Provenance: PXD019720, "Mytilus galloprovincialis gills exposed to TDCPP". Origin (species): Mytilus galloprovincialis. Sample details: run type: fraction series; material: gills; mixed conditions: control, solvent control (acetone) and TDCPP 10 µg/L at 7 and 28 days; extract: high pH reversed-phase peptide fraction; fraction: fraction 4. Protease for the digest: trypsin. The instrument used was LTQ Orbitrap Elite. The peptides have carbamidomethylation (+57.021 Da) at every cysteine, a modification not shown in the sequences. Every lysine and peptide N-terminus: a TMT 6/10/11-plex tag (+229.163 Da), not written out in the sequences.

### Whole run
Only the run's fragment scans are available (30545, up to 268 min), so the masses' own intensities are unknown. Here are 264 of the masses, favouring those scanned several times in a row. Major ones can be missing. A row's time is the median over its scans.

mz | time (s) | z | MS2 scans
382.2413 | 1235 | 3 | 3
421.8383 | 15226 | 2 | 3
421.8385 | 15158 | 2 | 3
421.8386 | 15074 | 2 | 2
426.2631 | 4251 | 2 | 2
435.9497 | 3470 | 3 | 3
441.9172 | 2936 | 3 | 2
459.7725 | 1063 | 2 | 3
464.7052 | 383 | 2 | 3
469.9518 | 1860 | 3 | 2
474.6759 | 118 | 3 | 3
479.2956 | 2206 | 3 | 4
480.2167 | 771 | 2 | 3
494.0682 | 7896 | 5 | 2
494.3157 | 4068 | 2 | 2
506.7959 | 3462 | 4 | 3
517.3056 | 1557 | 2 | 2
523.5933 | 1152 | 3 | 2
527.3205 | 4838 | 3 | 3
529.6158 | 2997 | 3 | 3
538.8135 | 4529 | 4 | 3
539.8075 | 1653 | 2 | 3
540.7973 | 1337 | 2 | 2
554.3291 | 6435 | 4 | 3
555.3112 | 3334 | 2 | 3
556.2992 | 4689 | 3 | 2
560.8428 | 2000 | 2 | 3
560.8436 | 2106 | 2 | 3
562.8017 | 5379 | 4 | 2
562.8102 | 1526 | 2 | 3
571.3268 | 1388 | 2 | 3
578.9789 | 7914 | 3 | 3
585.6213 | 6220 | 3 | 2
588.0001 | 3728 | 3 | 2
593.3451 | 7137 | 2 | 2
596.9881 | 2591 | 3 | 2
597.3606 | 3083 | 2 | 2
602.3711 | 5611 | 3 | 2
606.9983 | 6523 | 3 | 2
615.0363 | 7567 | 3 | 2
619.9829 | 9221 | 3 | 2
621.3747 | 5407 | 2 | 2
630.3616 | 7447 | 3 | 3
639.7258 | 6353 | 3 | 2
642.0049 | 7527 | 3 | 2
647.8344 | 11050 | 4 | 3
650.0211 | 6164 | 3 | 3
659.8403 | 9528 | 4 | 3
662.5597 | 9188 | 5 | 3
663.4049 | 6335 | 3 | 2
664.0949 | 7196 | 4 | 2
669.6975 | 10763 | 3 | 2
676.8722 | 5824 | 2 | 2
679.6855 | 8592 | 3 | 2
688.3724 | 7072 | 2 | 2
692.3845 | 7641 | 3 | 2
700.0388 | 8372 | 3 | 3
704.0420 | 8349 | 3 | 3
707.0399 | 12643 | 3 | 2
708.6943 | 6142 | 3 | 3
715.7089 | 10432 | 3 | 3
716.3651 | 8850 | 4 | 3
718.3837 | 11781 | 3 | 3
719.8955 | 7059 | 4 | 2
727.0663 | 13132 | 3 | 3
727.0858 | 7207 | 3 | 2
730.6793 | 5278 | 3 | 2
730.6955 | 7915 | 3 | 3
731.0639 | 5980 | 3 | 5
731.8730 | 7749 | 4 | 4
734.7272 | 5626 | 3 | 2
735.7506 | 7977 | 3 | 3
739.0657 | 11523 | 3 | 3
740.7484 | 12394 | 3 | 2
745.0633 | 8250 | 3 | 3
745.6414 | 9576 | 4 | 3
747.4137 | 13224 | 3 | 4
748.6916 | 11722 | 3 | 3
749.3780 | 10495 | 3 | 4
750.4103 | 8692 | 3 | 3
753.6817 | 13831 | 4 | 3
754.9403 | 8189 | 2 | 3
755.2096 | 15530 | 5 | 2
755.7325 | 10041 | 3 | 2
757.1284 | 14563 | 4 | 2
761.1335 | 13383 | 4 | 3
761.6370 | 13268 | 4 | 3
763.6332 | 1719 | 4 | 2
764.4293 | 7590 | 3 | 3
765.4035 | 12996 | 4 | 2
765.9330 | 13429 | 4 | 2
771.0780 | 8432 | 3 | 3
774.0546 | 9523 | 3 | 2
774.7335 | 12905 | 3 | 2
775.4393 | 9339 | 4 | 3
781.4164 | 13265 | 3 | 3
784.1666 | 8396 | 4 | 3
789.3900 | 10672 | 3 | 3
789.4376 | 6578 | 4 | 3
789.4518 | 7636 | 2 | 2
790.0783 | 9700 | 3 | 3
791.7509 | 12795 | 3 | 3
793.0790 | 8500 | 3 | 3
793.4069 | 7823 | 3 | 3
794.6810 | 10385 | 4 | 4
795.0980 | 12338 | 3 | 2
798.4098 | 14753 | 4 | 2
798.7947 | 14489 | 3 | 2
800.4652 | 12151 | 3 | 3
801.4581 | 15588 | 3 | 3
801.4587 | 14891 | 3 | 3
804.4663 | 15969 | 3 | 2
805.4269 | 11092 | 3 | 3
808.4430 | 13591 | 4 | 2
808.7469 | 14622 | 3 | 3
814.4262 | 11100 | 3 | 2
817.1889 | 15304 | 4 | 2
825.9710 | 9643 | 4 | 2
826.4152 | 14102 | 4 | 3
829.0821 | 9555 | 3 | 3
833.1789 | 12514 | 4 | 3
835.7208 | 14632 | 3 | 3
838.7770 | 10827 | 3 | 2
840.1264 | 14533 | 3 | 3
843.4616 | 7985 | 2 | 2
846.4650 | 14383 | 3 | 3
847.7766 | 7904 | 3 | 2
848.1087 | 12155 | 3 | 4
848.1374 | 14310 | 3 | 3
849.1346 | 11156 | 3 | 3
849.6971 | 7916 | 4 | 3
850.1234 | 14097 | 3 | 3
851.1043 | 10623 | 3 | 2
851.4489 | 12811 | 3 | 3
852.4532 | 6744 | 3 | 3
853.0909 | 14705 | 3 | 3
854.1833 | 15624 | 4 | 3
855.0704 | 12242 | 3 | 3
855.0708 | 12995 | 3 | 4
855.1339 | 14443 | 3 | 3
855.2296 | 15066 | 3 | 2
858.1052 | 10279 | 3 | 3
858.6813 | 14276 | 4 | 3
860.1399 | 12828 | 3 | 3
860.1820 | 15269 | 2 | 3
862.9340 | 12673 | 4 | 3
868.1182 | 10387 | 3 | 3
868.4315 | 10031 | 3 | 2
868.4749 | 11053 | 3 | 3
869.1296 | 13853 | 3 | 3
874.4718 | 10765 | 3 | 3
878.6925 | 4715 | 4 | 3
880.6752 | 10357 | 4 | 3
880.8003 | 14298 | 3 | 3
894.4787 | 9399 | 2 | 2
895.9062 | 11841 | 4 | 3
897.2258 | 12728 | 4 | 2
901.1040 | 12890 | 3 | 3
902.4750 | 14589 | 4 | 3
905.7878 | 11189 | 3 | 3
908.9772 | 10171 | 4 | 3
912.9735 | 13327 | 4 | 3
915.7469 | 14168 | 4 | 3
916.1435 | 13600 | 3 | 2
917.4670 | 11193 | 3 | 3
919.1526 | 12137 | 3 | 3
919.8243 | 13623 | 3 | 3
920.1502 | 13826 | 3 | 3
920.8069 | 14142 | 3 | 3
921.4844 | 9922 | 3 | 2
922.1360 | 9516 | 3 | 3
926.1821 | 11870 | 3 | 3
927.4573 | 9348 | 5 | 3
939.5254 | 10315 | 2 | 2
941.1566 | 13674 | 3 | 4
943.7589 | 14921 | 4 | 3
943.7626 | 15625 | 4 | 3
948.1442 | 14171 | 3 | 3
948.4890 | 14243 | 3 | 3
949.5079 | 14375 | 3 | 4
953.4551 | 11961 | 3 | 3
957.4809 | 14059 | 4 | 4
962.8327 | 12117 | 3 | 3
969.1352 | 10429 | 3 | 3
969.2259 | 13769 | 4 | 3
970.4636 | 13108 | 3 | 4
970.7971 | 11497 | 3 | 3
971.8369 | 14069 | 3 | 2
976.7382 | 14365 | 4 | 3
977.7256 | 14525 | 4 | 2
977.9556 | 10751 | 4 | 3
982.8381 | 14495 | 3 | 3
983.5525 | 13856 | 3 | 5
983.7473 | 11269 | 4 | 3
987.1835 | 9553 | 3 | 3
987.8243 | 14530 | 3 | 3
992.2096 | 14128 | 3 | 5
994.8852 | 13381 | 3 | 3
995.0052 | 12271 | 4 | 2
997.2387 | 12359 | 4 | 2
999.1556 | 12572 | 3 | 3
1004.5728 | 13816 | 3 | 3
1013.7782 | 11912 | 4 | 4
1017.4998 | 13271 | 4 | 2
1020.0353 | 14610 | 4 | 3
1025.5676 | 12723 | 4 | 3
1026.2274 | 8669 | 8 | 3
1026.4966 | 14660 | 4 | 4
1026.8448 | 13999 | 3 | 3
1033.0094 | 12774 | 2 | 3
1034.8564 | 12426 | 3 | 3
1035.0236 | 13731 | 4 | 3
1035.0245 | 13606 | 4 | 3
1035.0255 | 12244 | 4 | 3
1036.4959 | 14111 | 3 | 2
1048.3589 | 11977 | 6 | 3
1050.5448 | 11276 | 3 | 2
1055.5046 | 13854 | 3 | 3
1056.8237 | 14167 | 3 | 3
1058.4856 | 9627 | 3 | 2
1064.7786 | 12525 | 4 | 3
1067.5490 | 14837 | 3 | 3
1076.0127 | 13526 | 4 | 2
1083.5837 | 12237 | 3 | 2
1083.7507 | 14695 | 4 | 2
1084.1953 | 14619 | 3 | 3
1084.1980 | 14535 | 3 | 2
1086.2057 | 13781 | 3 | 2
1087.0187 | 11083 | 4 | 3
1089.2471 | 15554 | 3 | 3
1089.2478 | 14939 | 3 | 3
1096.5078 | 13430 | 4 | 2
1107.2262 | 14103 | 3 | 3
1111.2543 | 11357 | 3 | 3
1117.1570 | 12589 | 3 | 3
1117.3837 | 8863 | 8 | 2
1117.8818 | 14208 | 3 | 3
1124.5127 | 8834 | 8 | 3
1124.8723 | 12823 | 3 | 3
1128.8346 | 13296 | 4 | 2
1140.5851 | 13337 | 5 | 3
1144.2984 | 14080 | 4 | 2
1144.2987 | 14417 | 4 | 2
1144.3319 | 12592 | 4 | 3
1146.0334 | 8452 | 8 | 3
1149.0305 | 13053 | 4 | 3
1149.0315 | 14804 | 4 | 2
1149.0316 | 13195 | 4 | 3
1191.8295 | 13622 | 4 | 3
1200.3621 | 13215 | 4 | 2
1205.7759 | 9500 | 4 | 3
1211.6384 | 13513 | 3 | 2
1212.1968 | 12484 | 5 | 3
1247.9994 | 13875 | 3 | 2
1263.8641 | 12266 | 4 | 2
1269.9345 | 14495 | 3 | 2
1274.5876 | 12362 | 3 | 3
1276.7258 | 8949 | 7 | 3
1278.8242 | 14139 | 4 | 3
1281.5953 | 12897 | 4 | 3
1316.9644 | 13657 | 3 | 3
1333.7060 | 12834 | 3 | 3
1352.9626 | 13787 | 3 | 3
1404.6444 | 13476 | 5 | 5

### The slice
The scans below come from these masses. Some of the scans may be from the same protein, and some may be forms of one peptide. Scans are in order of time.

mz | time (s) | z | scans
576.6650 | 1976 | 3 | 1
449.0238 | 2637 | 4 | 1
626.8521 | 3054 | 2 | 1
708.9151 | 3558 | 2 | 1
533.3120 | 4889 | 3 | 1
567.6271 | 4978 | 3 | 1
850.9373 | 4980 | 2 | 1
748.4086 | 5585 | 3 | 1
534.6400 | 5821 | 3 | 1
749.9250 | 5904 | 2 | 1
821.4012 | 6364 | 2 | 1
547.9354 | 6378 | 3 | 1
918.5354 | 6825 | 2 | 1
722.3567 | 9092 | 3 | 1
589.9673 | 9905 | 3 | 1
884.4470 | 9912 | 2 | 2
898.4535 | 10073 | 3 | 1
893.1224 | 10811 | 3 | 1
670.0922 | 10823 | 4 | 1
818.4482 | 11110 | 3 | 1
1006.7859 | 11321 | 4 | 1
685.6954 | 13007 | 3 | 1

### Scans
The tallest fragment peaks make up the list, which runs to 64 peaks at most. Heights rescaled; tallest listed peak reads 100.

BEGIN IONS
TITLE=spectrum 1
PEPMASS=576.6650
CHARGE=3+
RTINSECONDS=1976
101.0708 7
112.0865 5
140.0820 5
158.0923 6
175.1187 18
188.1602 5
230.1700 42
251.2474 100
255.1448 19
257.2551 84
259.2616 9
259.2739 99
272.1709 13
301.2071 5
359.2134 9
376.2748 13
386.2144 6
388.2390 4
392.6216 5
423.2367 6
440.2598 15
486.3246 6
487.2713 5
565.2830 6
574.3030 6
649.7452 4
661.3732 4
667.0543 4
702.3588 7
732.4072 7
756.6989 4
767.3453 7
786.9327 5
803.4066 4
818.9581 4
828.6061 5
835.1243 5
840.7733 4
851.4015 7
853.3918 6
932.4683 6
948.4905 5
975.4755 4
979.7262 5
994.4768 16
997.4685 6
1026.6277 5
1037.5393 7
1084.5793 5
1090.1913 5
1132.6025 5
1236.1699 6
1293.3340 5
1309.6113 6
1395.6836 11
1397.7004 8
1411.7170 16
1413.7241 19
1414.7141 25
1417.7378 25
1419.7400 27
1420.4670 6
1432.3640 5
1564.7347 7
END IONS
Ranking:
  EQSQTQKPAPR: 0.90
Protein: La-related protein 4 (MGAL_10B001588, A0A8B6GJL5)
Peak assignments: 101.0708: Imm-Q, 112.0865: Imm-R-NH3, 158.0923: y1-NH3, 175.1187: y1, 230.1700: tag ion, 255.1448: y2-NH3, 272.1709: y2, 359.2134: b1, 423.2367: y4-NH3, 440.2598: y4, 487.2713: b2, 574.3030: b3, 702.3588: b4, 803.4066: b5, 1026.6277: y7

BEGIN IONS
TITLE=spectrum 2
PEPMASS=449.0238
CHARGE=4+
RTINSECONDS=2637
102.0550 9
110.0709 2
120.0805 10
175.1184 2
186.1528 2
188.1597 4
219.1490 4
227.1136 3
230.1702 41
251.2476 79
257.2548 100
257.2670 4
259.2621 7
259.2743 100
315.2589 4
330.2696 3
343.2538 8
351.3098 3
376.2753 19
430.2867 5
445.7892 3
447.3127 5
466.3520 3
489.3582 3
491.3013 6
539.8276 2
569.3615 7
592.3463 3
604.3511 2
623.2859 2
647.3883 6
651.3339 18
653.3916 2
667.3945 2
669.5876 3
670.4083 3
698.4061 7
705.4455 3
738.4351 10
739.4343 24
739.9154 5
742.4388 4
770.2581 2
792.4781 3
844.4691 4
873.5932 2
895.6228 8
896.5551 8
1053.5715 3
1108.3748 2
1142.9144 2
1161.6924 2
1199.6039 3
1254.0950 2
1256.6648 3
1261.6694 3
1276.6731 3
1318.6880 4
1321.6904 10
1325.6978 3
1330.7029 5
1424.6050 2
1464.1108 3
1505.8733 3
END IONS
Ranking:
  ISREESEKK: 0.90
Protein: Growth factor receptor-binding protein 2 (MGAL_10B069296, A0A8B6FJI3)
Peak assignments: 102.0550: Imm-E, 230.1702: tag ion, 315.2589: a1, 343.2538: b1, 376.2753: y1, 430.2867: b2, 539.8276: y5++, 569.3615: b3-NH3, 604.3511: y6++, 698.4061: b4-NH3, 844.4691: b5

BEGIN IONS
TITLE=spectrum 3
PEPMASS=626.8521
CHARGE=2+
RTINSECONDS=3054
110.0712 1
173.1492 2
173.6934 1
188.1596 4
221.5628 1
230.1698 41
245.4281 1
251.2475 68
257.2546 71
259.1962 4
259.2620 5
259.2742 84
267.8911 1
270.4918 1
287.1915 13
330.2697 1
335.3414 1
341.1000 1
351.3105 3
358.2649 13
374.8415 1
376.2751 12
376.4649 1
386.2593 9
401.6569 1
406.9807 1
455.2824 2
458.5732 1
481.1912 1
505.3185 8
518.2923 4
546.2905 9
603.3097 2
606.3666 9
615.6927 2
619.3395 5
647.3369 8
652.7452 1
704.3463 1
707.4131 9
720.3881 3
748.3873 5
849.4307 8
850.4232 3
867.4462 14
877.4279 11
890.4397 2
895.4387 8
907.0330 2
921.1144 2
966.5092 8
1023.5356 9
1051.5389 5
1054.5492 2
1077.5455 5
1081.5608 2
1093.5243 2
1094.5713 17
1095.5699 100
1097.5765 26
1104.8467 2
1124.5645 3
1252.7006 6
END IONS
Ranking:
  GVCTTEK: 0.99
Protein: Golgi phosphoprotein 3 (MGAL_10B050106, A0A8B6F603)
Peak assignments: 230.1698: tag ion, 259.1962: a1, 287.1915: b1, 358.2649: a2, 376.2751: y1, 386.2593: b2, 505.3185: y2, 518.2923: a3, 546.2905: b3, 606.3666: y3, 619.3395: a4, 647.3369: b4, 707.4131: y4, 720.3881: a5, 748.3873: b5, 849.4307: y5-H2O, 850.4232: y5-NH3, 867.4462: y5, 877.4279: b6, 966.5092: y6, 1252.7006: prec

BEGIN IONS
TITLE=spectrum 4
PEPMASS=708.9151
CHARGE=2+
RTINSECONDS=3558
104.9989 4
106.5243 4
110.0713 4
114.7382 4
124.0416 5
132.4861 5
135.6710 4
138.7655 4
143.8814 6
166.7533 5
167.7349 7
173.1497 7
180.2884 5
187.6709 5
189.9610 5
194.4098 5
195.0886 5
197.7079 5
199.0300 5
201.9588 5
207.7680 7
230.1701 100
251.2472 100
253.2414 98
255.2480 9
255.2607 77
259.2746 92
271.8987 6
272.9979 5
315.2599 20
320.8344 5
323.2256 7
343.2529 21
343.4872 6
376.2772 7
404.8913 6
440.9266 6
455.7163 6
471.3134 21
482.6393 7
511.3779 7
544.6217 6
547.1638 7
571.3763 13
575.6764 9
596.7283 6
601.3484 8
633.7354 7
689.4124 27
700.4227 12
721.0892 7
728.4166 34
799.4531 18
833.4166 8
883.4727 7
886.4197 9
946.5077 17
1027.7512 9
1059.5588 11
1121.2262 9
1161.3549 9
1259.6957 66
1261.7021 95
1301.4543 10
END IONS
Ranking:
  LQQEANQK: 0.95
Protein: Basal body-orientation factor 1 (MGAL_10B061481, A0A8B6CBQ6)
Peak assignments: 230.1701: tag ion, 315.2599: a1, 343.2529: b1, 376.2772: y1, 471.3134: b2, 571.3763: a3, 601.3484: y3-NH3, 689.4124: y4, 700.4227: a4, 728.4166: b4, 799.4531: b5, 946.5077: y6

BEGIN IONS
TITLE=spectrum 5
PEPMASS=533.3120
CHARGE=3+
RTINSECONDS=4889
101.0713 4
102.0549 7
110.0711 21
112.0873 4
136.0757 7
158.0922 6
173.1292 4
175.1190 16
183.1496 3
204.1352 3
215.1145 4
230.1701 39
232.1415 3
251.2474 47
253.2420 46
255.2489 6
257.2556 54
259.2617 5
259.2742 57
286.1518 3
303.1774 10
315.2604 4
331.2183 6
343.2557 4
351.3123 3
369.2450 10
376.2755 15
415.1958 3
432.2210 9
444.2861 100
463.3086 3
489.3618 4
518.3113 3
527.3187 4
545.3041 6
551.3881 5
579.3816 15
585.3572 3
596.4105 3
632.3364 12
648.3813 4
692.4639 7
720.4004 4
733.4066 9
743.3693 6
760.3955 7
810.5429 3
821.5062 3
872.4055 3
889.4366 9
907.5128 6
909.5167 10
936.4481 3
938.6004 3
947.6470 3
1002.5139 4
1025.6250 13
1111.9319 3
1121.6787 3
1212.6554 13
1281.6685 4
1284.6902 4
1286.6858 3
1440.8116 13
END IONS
Ranking:
  RPIIEQSLEAGR: 0.99
Protein: Dystrophin (MGAL_10B064835, A0A8B6FUS8)
Peak assignments: 101.0713: Imm-Q, 102.0549: Imm-E, 112.0873: Imm-R-NH3, 158.0922: y1-NH3, 175.1190: y1, 215.1145: y2-NH3, 230.1701: tag ion, 232.1415: y2, 286.1518: y3-NH3, 303.1774: y3, 415.1958: y4-NH3, 432.2210: y4, 518.3113: b7-H2O++, 527.3187: b7++, 545.3041: y5, 579.3816: b3-NH3, 596.4105: b3, 632.3364: y6, 648.3813: b9++, 692.4639: b4-NH3, 743.3693: y7-NH3, 760.3955: y7, 821.5062: b5-NH3, 872.4055: y8-NH3, 889.4366: y8, 1002.5139: y9, 1212.6554: y11

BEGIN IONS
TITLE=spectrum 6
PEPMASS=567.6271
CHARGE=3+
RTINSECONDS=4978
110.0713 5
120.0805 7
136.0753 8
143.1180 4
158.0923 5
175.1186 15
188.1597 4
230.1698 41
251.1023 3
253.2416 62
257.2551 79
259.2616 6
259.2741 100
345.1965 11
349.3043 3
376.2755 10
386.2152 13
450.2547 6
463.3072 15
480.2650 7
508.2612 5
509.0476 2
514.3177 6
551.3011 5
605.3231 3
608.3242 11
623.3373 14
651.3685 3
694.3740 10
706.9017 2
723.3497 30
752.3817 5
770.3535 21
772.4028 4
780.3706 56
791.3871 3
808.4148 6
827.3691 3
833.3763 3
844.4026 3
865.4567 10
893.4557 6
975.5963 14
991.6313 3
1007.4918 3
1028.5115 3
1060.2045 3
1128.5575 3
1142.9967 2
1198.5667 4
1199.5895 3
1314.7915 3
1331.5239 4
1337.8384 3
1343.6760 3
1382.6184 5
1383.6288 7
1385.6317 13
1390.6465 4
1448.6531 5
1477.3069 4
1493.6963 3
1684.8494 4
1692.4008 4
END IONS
Ranking:
  GYTGDGINACSK: 0.99
Protein: Uncharacterized protein (MGAL_10B087351, A0A8B6F008)
Peak assignments: 136.0753: Imm-Y, 230.1698: tag ion, 376.2755: y1, 450.2547: b2, 463.3072: y2, 551.3011: b3, 605.3231: y3-H2O, 608.3242: b4, 623.3373: y3, 694.3740: y4, 723.3497: b5, 752.3817: a6, 780.3706: b6, 791.3871: y5-NH3, 808.4148: y5, 865.4567: a7, 893.4557: b7, 1007.4918: b8

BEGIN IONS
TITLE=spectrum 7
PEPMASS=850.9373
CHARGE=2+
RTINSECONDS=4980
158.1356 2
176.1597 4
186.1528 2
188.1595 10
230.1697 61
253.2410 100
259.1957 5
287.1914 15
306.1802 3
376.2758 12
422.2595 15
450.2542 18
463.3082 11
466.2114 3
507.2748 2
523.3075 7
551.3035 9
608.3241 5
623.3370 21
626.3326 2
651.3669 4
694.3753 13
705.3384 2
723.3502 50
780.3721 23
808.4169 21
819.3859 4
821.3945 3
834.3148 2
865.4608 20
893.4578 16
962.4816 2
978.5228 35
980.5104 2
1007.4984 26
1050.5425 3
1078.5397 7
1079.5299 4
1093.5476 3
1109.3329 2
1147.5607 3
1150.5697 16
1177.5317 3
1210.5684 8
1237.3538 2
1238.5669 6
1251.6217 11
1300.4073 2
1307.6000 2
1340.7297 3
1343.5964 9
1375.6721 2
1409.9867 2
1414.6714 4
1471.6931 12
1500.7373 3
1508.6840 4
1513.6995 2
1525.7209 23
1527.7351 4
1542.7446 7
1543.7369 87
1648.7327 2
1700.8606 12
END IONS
Same neutral mass as scan 6, in a different charge state and at about the same time. The peaks in common include that scan's b6, b7, b8, y1, y2, y3, y4 and y5.
Ranking:
  GYTGDGINACSK: 0.99
Protein: Uncharacterized protein (MGAL_10B087351, A0A8B6F008)
Peak assignments: 230.1697: tag ion, 259.1957: a1, 287.1914: b1, 376.2758: y1, 422.2595: a2, 450.2542: b2, 463.3082: y2, 523.3075: a3, 551.3035: b3, 608.3241: b4, 623.3370: y3, 694.3753: y4, 705.3384: b5-H2O, 723.3502: b5, 780.3721: b6, 808.4169: y5, 865.4608: a7, 893.4578: b7, 978.5228: y7, 1007.4984: b8, 1050.5425: a9, 1078.5397: b9, 1093.5476: y8, 1150.5697: y9, 1210.5684: a10, 1238.5669: b10, 1251.6217: y10, 1414.6714: y11, 1700.8606: prec

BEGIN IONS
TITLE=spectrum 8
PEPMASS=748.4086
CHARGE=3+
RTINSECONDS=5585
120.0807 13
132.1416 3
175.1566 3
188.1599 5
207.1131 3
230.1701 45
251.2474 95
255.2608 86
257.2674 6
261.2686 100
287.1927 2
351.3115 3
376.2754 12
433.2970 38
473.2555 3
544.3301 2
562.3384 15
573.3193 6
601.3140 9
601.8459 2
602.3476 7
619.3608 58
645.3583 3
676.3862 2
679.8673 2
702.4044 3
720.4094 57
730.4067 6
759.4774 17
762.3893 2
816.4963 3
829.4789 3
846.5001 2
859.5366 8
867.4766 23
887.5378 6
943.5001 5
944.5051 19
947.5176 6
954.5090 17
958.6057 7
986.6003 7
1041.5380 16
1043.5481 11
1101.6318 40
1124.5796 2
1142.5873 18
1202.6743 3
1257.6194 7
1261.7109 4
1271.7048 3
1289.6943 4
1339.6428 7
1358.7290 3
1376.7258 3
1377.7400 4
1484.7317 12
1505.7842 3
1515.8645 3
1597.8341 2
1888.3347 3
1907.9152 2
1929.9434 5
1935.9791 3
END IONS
Ranking:
  GKDGAVDTSSFTGEGK: 0.99
Protein: protein-disulfide reductase (MGAL_10B069306, A0A8B6C4N8)
Peak assignments: 120.0807: Imm-F, 230.1701: tag ion, 287.1927: b1, 376.2754: y1, 433.2970: y2, 544.3301: y3-H2O, 562.3384: y3, 601.8459: b8++, 619.3608: y4, 645.3583: b9++, 679.8673: b10-H2O++, 702.4044: y5-H2O, 720.4094: y5, 759.4774: b3, 816.4963: b4, 859.5366: a5, 867.4766: y6, 887.5378: b5, 954.5090: y7, 958.6057: a6, 986.6003: b6, 1041.5380: y8, 1101.6318: b7, 1124.5796: y9-H2O, 1142.5873: y9, 1202.6743: b8, 1257.6194: y10, 1261.7109: a9, 1271.7048: b9-H2O, 1289.6943: b9, 1339.6428: y11-NH3, 1358.7290: b10-H2O, 1376.7258: b10, 1377.7400: b10 isotope, 1484.7317: y13, 1505.7842: b11-H2O

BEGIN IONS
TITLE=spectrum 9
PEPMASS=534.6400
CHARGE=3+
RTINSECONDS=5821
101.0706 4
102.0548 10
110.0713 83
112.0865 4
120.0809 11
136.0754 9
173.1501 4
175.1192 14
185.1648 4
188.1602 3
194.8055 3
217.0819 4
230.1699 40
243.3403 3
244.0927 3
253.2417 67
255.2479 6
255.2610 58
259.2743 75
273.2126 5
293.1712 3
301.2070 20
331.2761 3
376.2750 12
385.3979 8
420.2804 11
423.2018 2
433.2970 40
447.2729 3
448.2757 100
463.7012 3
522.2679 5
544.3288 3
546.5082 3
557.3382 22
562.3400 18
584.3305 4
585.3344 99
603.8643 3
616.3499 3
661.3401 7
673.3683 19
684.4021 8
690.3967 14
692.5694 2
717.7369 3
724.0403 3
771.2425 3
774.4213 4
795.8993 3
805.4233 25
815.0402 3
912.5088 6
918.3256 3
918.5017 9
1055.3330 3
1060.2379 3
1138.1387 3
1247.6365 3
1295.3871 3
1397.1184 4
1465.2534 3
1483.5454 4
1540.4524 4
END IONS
Ranking:
  AFHVLDQEGK: 0.99
Protein: EF-hand domain-containing protein (MGAL_10B084533, A0A8B6ETD0)
Peak assignments: 101.0706: Imm-Q, 102.0548: Imm-E, 110.0713: Imm-H, 120.0809: Imm-F, 230.1699: tag ion, 244.0927: int(DQ), 273.2126: a1, 293.1712: b3++, 301.2070: b1, 376.2750: y1, 420.2804: a2, 433.2970: y2, 448.2757: b2, 544.3288: y3-H2O, 557.3382: a3, 562.3400: y3, 585.3344: b3, 673.3683: y4-NH3, 684.4021: b4, 690.3967: y4, 805.4233: y5, 912.5088: b6, 918.5017: y6

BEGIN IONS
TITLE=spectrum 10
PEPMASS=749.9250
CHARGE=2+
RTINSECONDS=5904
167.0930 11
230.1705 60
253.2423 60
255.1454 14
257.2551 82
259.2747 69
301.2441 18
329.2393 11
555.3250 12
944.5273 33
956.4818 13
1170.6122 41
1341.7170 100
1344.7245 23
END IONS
Ranking:
  VTLGETNPVSPR: 0.90
Protein: Metabotropic glutamate receptor 2/3 (MGAL_10B023815, A0A8B6FUF6)
Peak assignments: 230.1705: tag ion, 255.1454: y2-NH3, 301.2441: a1, 329.2393: b1, 555.3250: y5, 944.5273: b7, 956.4818: y9, 1170.6122: y11

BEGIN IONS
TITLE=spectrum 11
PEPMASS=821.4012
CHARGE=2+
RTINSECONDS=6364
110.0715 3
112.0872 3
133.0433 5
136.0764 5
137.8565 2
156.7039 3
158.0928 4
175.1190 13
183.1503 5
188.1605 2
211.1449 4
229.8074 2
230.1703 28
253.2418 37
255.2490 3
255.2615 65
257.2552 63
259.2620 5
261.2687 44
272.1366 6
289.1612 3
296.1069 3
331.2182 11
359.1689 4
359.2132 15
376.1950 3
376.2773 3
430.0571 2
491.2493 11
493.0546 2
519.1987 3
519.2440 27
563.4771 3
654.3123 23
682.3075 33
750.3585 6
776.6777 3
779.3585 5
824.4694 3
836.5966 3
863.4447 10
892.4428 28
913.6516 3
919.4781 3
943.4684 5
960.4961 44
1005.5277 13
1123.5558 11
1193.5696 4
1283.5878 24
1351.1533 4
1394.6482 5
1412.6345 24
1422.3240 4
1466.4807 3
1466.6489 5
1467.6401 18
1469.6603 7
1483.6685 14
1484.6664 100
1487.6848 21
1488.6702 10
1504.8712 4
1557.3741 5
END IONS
Ranking:
  ECYPLLTCSNR: 0.99
Protein: Uncharacterized protein (MGAL_10B075831, A0A8B6FBQ4)
Peak assignments: 112.0872: Imm-R-NH3, 133.0433: Imm-C(cam), 136.0764: Imm-Y, 158.0928: y1-NH3, 175.1190: y1, 230.1703: tag ion, 272.1366: y2-NH3, 289.1612: y2, 331.2182: a1, 359.1689: y3-NH3, 359.2132: b1, 376.1950: y3, 491.2493: a2, 519.1987: y4-NH3, 519.2440: b2, 654.3123: a3, 682.3075: b3, 750.3585: y6, 779.3585: b4, 863.4447: y7, 892.4428: b5, 943.4684: y8-NH3, 960.4961: y8, 1005.5277: b6, 1123.5558: y9, 1283.5878: y10

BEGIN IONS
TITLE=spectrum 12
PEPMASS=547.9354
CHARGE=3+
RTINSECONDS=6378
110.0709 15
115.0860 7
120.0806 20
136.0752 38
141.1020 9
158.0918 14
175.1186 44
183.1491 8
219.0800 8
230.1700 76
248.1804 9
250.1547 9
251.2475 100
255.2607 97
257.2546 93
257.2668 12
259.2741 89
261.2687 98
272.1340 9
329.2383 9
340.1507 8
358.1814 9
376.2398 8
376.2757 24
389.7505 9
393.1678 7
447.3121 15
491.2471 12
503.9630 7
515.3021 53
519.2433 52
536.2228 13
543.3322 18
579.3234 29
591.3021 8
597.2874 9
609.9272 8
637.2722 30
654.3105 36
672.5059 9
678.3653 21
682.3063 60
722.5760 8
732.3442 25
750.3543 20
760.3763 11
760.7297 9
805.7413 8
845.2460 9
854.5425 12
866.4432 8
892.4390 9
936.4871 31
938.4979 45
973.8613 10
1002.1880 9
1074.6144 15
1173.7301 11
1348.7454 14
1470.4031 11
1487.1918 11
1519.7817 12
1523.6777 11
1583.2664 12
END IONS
Same neutral mass as scan 11, at another charge and at about the same time. Recurring here: that scan's b2, b3, b5, y1 and y6.
Ranking:
  ECYPLLTCSNR: 0.99
Protein: Uncharacterized protein (MGAL_10B075831, A0A8B6FBQ4)
Peak assignments: 136.0752: Imm-Y, 158.0918: y1-NH3, 175.1186: y1, 230.1700: tag ion, 272.1340: y2-NH3, 358.1814: y3-H2O, 491.2471: a2, 519.2433: b2, 536.2228: y4, 637.2722: y5, 654.3105: a3, 682.3063: b3, 732.3442: y6-H2O, 750.3543: y6, 892.4390: b5

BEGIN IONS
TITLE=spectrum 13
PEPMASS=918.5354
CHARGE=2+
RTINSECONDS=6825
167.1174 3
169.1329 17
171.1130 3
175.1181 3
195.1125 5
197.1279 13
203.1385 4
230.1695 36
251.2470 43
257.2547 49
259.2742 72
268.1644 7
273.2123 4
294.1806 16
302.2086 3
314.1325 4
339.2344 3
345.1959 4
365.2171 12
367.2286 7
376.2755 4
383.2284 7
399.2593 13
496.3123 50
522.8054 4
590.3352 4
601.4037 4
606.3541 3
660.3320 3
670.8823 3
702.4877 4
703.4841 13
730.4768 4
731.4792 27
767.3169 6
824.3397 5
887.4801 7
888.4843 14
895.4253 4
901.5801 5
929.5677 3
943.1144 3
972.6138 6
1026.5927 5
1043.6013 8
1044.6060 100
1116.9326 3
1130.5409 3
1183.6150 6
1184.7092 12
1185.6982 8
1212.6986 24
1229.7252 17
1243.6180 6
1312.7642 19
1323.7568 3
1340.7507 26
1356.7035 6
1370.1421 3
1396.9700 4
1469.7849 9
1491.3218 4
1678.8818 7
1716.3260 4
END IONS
Ranking:
  GSKPTDPAQPPVAL: 0.99
Protein: 40S ribosomal protein S3 (MGAL_10B073729, A0A8B6DCE2)
Peak assignments: 203.1385: y2, 230.1695: tag ion, 268.1644: int(PVA), 294.1806: int(PPV), 302.2086: y3, 314.1325: int(PTD), 365.2171: int(PPVA), 399.2593: y4, 496.3123: y5, 670.8823: b9++, 703.4841: a3, 731.4792: b3, 1026.5927: b6-H2O, 1044.6060: b6, 1184.7092: a8, 1212.6986: b8, 1312.7642: a9, 1340.7507: b9

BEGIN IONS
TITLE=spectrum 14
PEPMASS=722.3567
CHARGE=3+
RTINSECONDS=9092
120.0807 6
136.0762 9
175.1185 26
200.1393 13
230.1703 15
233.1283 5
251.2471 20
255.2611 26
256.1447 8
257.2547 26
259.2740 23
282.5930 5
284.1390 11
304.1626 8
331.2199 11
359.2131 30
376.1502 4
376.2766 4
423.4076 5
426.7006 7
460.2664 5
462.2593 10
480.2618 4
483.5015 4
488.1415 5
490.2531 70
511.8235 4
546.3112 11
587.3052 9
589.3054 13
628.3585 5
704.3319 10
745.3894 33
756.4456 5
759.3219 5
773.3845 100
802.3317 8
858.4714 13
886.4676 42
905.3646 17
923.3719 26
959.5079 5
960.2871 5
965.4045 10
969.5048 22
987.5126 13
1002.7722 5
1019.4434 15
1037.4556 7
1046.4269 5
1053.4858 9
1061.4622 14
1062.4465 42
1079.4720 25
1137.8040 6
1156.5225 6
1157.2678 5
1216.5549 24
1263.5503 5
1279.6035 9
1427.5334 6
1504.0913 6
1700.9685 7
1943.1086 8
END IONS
Ranking:
  EMPWLTVPYDDEERR: 0.99
Protein: protein-disulfide reductase (MGAL_10B069306, A0A8B6C4N8)
Peak assignments: 136.0762: Imm-Y, 175.1185: y1, 230.1703: tag ion, 256.1447: int(PW-CO), 284.1390: int(PW), 331.2199: y2, 359.2131: b1, 376.1502: int(PYD), 460.2664: y3, 462.2593: a2, 490.2531: b2, 587.3052: b3, 589.3054: y4, 704.3319: y5, 745.3894: a4, 773.3845: b4, 802.3317: y6-NH3, 858.4714: a5, 886.4676: b5, 965.4045: y7-NH3, 969.5048: b6-H2O, 987.5126: b6, 1061.4622: y8-H2O, 1062.4465: y8-NH3, 1079.4720: y8

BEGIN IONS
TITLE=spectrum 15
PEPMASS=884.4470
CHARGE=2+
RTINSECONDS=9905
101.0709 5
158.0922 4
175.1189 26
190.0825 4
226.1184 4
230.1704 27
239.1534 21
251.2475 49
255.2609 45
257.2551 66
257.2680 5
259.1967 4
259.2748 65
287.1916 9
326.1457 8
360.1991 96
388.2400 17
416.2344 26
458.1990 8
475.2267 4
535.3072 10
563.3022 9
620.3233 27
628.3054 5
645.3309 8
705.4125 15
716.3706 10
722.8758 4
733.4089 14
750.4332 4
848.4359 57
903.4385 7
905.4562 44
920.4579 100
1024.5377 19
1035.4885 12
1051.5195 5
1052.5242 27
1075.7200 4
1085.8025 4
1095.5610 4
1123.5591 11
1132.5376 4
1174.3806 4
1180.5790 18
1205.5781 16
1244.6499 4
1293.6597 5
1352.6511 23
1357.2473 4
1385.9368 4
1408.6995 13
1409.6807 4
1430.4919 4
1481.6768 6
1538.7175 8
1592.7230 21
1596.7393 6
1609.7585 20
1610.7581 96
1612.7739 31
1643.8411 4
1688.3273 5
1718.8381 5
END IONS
Ranking:
  GEFGLDGFAGLDGQR: 0.99
Protein: Collagen, type IV, alpha (MGAL_10B012425, A0A8B6CMT7)
Peak assignments: 101.0709: Imm-Q, 158.0922: y1-NH3, 175.1189: y1, 230.1704: tag ion, 259.1967: a1, 287.1916: b1, 360.1991: y3, 388.2400: a2, 416.2344: b2, 458.1990: y4-NH3, 475.2267: y4, 535.3072: a3, 563.3022: b3, 620.3233: b4, 628.3054: y6-NH3, 645.3309: y6, 705.4125: a5, 716.3706: y7, 733.4089: b5, 848.4359: b6, 903.4385: y9-NH3, 905.4562: b7, 920.4579: y9, 1035.4885: y10, 1052.5242: b8, 1095.5610: a9, 1123.5591: b9, 1180.5790: b10, 1293.6597: b11, 1352.6511: y13, 1408.6995: b12

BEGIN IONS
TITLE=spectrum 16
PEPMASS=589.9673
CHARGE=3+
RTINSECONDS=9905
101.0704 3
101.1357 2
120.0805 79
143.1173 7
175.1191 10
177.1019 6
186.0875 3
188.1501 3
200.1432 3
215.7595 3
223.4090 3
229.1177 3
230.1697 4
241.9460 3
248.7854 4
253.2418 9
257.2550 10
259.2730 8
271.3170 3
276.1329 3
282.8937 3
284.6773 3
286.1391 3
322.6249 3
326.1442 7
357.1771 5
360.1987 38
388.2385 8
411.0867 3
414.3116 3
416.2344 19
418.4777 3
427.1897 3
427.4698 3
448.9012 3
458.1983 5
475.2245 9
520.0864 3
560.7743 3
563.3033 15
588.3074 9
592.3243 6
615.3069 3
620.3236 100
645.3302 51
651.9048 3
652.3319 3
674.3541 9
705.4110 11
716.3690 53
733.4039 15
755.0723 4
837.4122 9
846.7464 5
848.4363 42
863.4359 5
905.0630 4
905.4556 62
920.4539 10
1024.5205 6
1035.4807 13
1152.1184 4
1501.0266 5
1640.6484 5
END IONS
Same neutral mass as scan 15, in a different charge state and at about the same time. Recurring here: scan 15's b7, y1, y3, y4, y6, y7, y9 and y10.
Ranking:
  GEFGLDGFAGLDGQR: 0.99
Protein: Collagen, type IV, alpha (MGAL_10B012425, A0A8B6CMT7)
Peak assignments: 101.0704: Imm-Q, 120.0805: Imm-F, 175.1191: y1, 186.0875: int(GQ), 229.1177: int(LD), 230.1697: tag ion, 276.1329: int(GFA), 286.1391: int(GLD), 357.1771: int(AGLD), 360.1987: y3, 388.2385: a2, 416.2344: b2, 458.1983: y4-NH3, 475.2245: y4, 563.3033: b3, 588.3074: y5, 592.3243: a4, 620.3236: b4, 645.3302: y6, 705.4110: a5, 716.3690: y7, 733.4039: b5, 848.4363: b6, 863.4359: y8, 905.4556: b7, 920.4539: y9, 1035.4807: y10

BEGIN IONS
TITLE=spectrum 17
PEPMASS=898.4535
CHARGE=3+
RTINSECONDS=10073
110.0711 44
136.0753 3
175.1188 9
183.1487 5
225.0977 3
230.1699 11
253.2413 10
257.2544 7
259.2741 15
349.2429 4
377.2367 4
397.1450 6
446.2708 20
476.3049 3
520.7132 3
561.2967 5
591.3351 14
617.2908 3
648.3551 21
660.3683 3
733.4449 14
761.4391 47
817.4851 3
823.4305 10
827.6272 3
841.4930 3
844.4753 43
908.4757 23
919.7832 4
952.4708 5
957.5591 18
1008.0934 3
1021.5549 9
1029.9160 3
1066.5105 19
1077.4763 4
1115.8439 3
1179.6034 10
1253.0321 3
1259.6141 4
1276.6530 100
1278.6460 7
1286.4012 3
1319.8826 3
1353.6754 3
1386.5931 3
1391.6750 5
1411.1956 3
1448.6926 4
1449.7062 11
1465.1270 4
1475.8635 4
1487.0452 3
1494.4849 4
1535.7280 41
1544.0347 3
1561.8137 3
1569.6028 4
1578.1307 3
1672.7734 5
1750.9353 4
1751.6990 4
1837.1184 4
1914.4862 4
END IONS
Ranking:
  FVDGLM(+15.99)IHSGDPINEYVDTAVR: 0.99
Protein: 40S ribosomal protein S3 (MGAL_10B073729, A0A8B6DCE2)
Peak assignments: 110.0711: Imm-H, 136.0753: Imm-Y, 175.1188: y1, 225.0977: int(HS), 230.1699: tag ion, 349.2429: a1, 377.2367: b1, 397.1450: int(HSGD), 446.2708: y4, 476.3049: b2, 561.2967: y5, 591.3351: b3, 617.2908: int(PINEY), 648.3551: b4, 660.3683: y6, 733.4449: a5, 761.4391: b5, 823.4305: y7, 844.4753: b6-CH4SO, 908.4757: b6, 952.4708: y8, 957.5591: b7-CH4SO, 1021.5549: b7, 1066.5105: y9, 1179.6034: y10, 1259.6141: y11-NH3, 1276.6530: y11, 1391.6750: y12, 1448.6926: y13, 1535.7280: y14, 1672.7734: y15

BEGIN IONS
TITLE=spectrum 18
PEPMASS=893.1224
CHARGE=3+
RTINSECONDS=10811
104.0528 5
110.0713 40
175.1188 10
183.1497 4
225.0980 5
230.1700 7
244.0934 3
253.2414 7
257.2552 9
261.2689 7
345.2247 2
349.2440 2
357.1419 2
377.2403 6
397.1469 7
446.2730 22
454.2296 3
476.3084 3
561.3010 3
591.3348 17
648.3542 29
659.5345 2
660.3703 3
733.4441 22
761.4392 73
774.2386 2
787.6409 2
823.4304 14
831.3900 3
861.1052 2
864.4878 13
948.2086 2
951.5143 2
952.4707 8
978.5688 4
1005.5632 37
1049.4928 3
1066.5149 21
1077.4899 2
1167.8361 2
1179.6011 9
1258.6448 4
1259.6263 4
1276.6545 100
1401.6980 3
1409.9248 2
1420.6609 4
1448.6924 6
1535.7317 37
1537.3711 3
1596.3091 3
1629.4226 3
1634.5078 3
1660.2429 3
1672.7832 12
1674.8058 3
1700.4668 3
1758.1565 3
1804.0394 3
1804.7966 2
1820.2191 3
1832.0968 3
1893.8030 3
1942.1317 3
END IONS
Against scan 17, this peptide measures about 15.99 Da lighter. Shared peaks include scan 17's y7, y8, y9, y10, y11, y13, y14 and y15. Moved by the same mass: that scan's b7 to 1005.5632.
Ranking:
  FVDGLMIHSGDPINEYVDTAVR: 0.99
Protein: 40S ribosomal protein S3 (MGAL_10B073729, A0A8B6DCE2)
Peak assignments: 104.0528: Imm-M, 110.0713: Imm-H, 175.1188: y1, 225.0980: int(HS), 230.1700: tag ion, 244.0934: int(NE), 345.2247: y3, 349.2440: a1, 357.1419: int(SGDP), 377.2403: b1, 397.1469: int(HSGD), 446.2730: y4, 454.2296: int(PINE), 476.3084: b2, 561.3010: y5, 591.3348: b3, 648.3542: b4, 660.3703: y6, 733.4441: a5, 761.4392: b5, 823.4304: y7, 952.4707: y8, 1005.5632: b7, 1049.4928: y9-NH3, 1066.5149: y9, 1179.6011: y10, 1258.6448: y11-H2O, 1259.6263: y11-NH3, 1276.6545: y11, 1401.6980: b11, 1448.6924: y13, 1535.7317: y14, 1672.7832: y15

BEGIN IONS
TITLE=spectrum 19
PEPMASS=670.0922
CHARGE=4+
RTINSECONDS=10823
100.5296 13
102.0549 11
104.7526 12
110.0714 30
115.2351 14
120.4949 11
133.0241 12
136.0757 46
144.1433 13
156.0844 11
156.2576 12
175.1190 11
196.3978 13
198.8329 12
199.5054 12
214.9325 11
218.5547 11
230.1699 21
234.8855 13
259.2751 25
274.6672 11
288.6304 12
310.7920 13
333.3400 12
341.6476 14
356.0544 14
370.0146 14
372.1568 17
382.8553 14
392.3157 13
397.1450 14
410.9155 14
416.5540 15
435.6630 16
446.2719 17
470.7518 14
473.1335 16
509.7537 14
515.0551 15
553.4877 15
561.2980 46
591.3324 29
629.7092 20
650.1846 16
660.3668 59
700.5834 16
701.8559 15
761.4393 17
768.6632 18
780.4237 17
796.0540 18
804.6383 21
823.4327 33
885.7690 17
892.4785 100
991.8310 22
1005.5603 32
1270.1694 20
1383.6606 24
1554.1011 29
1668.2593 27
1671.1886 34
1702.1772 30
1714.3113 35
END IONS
Same neutral mass as scan 18, in a different charge state and at about the same time. Recurring here: that scan's b3, b5, b7, y1, y4, y5, y6 and y7.
Ranking:
  FVDGLMIHSGDPINEYVDTAVR: 0.90
Protein: 40S ribosomal protein S3 (MGAL_10B073729, A0A8B6DCE2)
Peak assignments: 102.0549: Imm-E, 110.0714: Imm-H, 136.0757: Imm-Y, 175.1190: y1, 230.1699: tag ion, 397.1450: int(HSGD), 446.2719: y4, 561.2980: y5, 591.3324: b3, 660.3668: y6, 761.4393: b5, 823.4327: y7, 892.4785: b6, 1005.5603: b7

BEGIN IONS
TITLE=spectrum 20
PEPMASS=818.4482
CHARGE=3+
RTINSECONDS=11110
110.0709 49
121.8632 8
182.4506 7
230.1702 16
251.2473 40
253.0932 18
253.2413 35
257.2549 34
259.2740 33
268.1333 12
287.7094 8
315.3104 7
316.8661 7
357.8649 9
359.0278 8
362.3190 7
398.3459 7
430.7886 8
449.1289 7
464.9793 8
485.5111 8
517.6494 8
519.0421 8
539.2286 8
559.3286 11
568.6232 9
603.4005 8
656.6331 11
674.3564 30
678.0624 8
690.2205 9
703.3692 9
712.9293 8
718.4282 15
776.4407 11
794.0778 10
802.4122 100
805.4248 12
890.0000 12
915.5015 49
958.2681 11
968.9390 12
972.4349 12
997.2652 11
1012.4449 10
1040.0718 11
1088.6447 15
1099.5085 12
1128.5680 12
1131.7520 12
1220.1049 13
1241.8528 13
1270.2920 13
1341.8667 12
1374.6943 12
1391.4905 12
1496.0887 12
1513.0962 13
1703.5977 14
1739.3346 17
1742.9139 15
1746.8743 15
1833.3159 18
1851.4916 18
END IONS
Ranking:
  VTEDQLHDILNEVDLNK: 0.90
Protein: Glycerol-3-phosphate dehydrogenase (MGAL_10B063927, A0A8B6FJG6)
Peak assignments: 110.0709: Imm-H, 230.1702: tag ion, 559.3286: b3, 603.4005: y3, 674.3564: b4, 718.4282: y4, 802.4122: b5, 915.5015: b6

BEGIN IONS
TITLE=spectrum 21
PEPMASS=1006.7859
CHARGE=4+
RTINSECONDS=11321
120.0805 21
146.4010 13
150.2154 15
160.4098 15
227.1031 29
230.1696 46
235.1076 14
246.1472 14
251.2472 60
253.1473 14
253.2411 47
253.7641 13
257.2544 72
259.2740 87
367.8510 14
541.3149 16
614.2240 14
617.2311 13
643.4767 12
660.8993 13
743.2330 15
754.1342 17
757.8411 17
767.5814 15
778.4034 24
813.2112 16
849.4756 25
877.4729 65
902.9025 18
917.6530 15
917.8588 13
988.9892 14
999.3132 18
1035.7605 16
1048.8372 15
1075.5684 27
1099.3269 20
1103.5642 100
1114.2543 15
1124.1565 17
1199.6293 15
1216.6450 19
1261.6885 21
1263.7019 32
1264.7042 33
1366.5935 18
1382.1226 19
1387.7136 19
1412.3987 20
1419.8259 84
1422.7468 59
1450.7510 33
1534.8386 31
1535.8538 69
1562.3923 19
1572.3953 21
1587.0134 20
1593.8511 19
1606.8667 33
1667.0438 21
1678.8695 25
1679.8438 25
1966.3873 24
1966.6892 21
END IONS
Ranking:
  RDNYVPEISFIDQNDIIEVDPDTKEMLK: 0.90
Protein: Small ribosomal subunit protein eS17 (MGAL_10B054150, A0A8B6CSI5)
Peak assignments: 120.0805: Imm-F, 230.1696: tag ion, 778.4034: b4, 849.4756: a5, 877.4729: b5, 1075.5684: a7, 1103.5642: b7, 1199.6293: b8-NH3, 1216.6450: b8, 1419.8259: y8, 1422.7468: a10, 1450.7510: b10, 1534.8386: y9, 1678.8695: b12

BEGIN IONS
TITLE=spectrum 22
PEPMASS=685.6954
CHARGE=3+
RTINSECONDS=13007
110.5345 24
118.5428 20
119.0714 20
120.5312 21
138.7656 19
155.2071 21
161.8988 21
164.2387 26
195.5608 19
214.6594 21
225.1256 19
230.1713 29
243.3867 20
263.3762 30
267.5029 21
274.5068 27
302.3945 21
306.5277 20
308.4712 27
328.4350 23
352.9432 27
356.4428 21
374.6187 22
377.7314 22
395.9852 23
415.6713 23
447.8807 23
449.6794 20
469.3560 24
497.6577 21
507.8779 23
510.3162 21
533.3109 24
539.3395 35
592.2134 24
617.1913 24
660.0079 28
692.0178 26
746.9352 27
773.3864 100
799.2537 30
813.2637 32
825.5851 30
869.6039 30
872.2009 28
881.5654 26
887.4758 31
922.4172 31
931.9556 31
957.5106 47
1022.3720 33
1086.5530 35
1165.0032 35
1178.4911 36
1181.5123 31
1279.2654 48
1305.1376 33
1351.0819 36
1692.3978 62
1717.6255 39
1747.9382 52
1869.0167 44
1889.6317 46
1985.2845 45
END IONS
Ranking:
  VDVDDLAEIAMDYK: 0.90
Protein: Thioredoxin 1 (MGAL_10B034854, A0A8B6E8Z9)
Peak assignments: 230.1713: tag ion, 539.3395: y2, 773.3864: b5, 957.5106: b7, 1086.5530: b8

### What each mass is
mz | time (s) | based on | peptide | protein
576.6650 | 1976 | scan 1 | EQSQTQKPAPR | La-related protein 4 (A0A8B6GJL5)
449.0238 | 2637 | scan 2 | ISREESEKK | Growth factor receptor-binding protein 2 (A0A8B6FJI3)
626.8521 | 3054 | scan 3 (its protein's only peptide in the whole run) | GVCTTEK | Golgi phosphoprotein 3 (A0A8B6F603) (rests on one peptide)
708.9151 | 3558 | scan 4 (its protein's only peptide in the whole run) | LQQEANQK | Basal body-orientation factor 1 (A0A8B6CBQ6) (rests on one peptide)
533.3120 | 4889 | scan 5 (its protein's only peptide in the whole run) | RPIIEQSLEAGR | Dystrophin (A0A8B6FUS8) (rests on one peptide)
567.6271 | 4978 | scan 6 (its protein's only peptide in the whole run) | GYTGDGINACSK | Uncharacterized protein (A0A8B6F008) (rests on one peptide)
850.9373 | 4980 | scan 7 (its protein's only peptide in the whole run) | GYTGDGINACSK | Uncharacterized protein (A0A8B6F008) (rests on one peptide)
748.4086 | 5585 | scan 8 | GKDGAVDTSSFTGEGK | protein-disulfide reductase (A0A8B6C4N8)
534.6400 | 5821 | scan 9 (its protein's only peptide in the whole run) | AFHVLDQEGK | EF-hand domain-containing protein (A0A8B6ETD0) (rests on one peptide)
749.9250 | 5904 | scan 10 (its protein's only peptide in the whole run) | VTLGETNPVSPR | Metabotropic glutamate receptor 2/3 (A0A8B6FUF6) (rests on one peptide)
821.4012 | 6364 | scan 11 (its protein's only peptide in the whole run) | ECYPLLTCSNR | Uncharacterized protein (A0A8B6FBQ4) (rests on one peptide)
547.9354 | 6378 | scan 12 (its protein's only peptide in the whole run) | ECYPLLTCSNR | Uncharacterized protein (A0A8B6FBQ4) (rests on one peptide)
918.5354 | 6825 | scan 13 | GSKPTDPAQPPVAL | 40S ribosomal protein S3 (A0A8B6DCE2)
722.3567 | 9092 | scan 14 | EMPWLTVPYDDEERR | protein-disulfide reductase (A0A8B6C4N8)
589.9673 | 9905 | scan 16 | GEFGLDGFAGLDGQR | Collagen, type IV, alpha (A0A8B6CMT7)
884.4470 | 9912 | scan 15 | GEFGLDGFAGLDGQR | Collagen, type IV, alpha (A0A8B6CMT7)
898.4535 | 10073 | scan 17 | FVDGLM(+15.99)IHSGDPINEYVDTAVR | 40S ribosomal protein S3 (A0A8B6DCE2)
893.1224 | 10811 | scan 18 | FVDGLMIHSGDPINEYVDTAVR | 40S ribosomal protein S3 (A0A8B6DCE2)
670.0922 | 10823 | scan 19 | FVDGLMIHSGDPINEYVDTAVR | 40S ribosomal protein S3 (A0A8B6DCE2)
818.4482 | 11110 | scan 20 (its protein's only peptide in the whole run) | VTEDQLHDILNEVDLNK | Glycerol-3-phosphate dehydrogenase (A0A8B6FJG6) (rests on one peptide)
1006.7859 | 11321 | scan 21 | RDNYVPEISFIDQNDIIEVDPDTKEMLK | Small ribosomal subunit protein eS17 (A0A8B6CSI5)
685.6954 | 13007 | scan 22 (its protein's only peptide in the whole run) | VDVDDLAEIAMDYK | Thioredoxin 1 (A0A8B6E8Z9) (rests on one peptide)

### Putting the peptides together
- Scans 8 and 14: 2 peptides of protein-disulfide reductase (MGAL_10B069306, A0A8B6C4N8). These scans cover residues 84-98 and 159-174 of its 459 residues.
- Scans 13, 17, 18 and 19: 2 peptides of 40S ribosomal protein S3 (MGAL_10B073729, A0A8B6DCE2). These scans cover residues 154-175 and 230-243 of its 243 residues.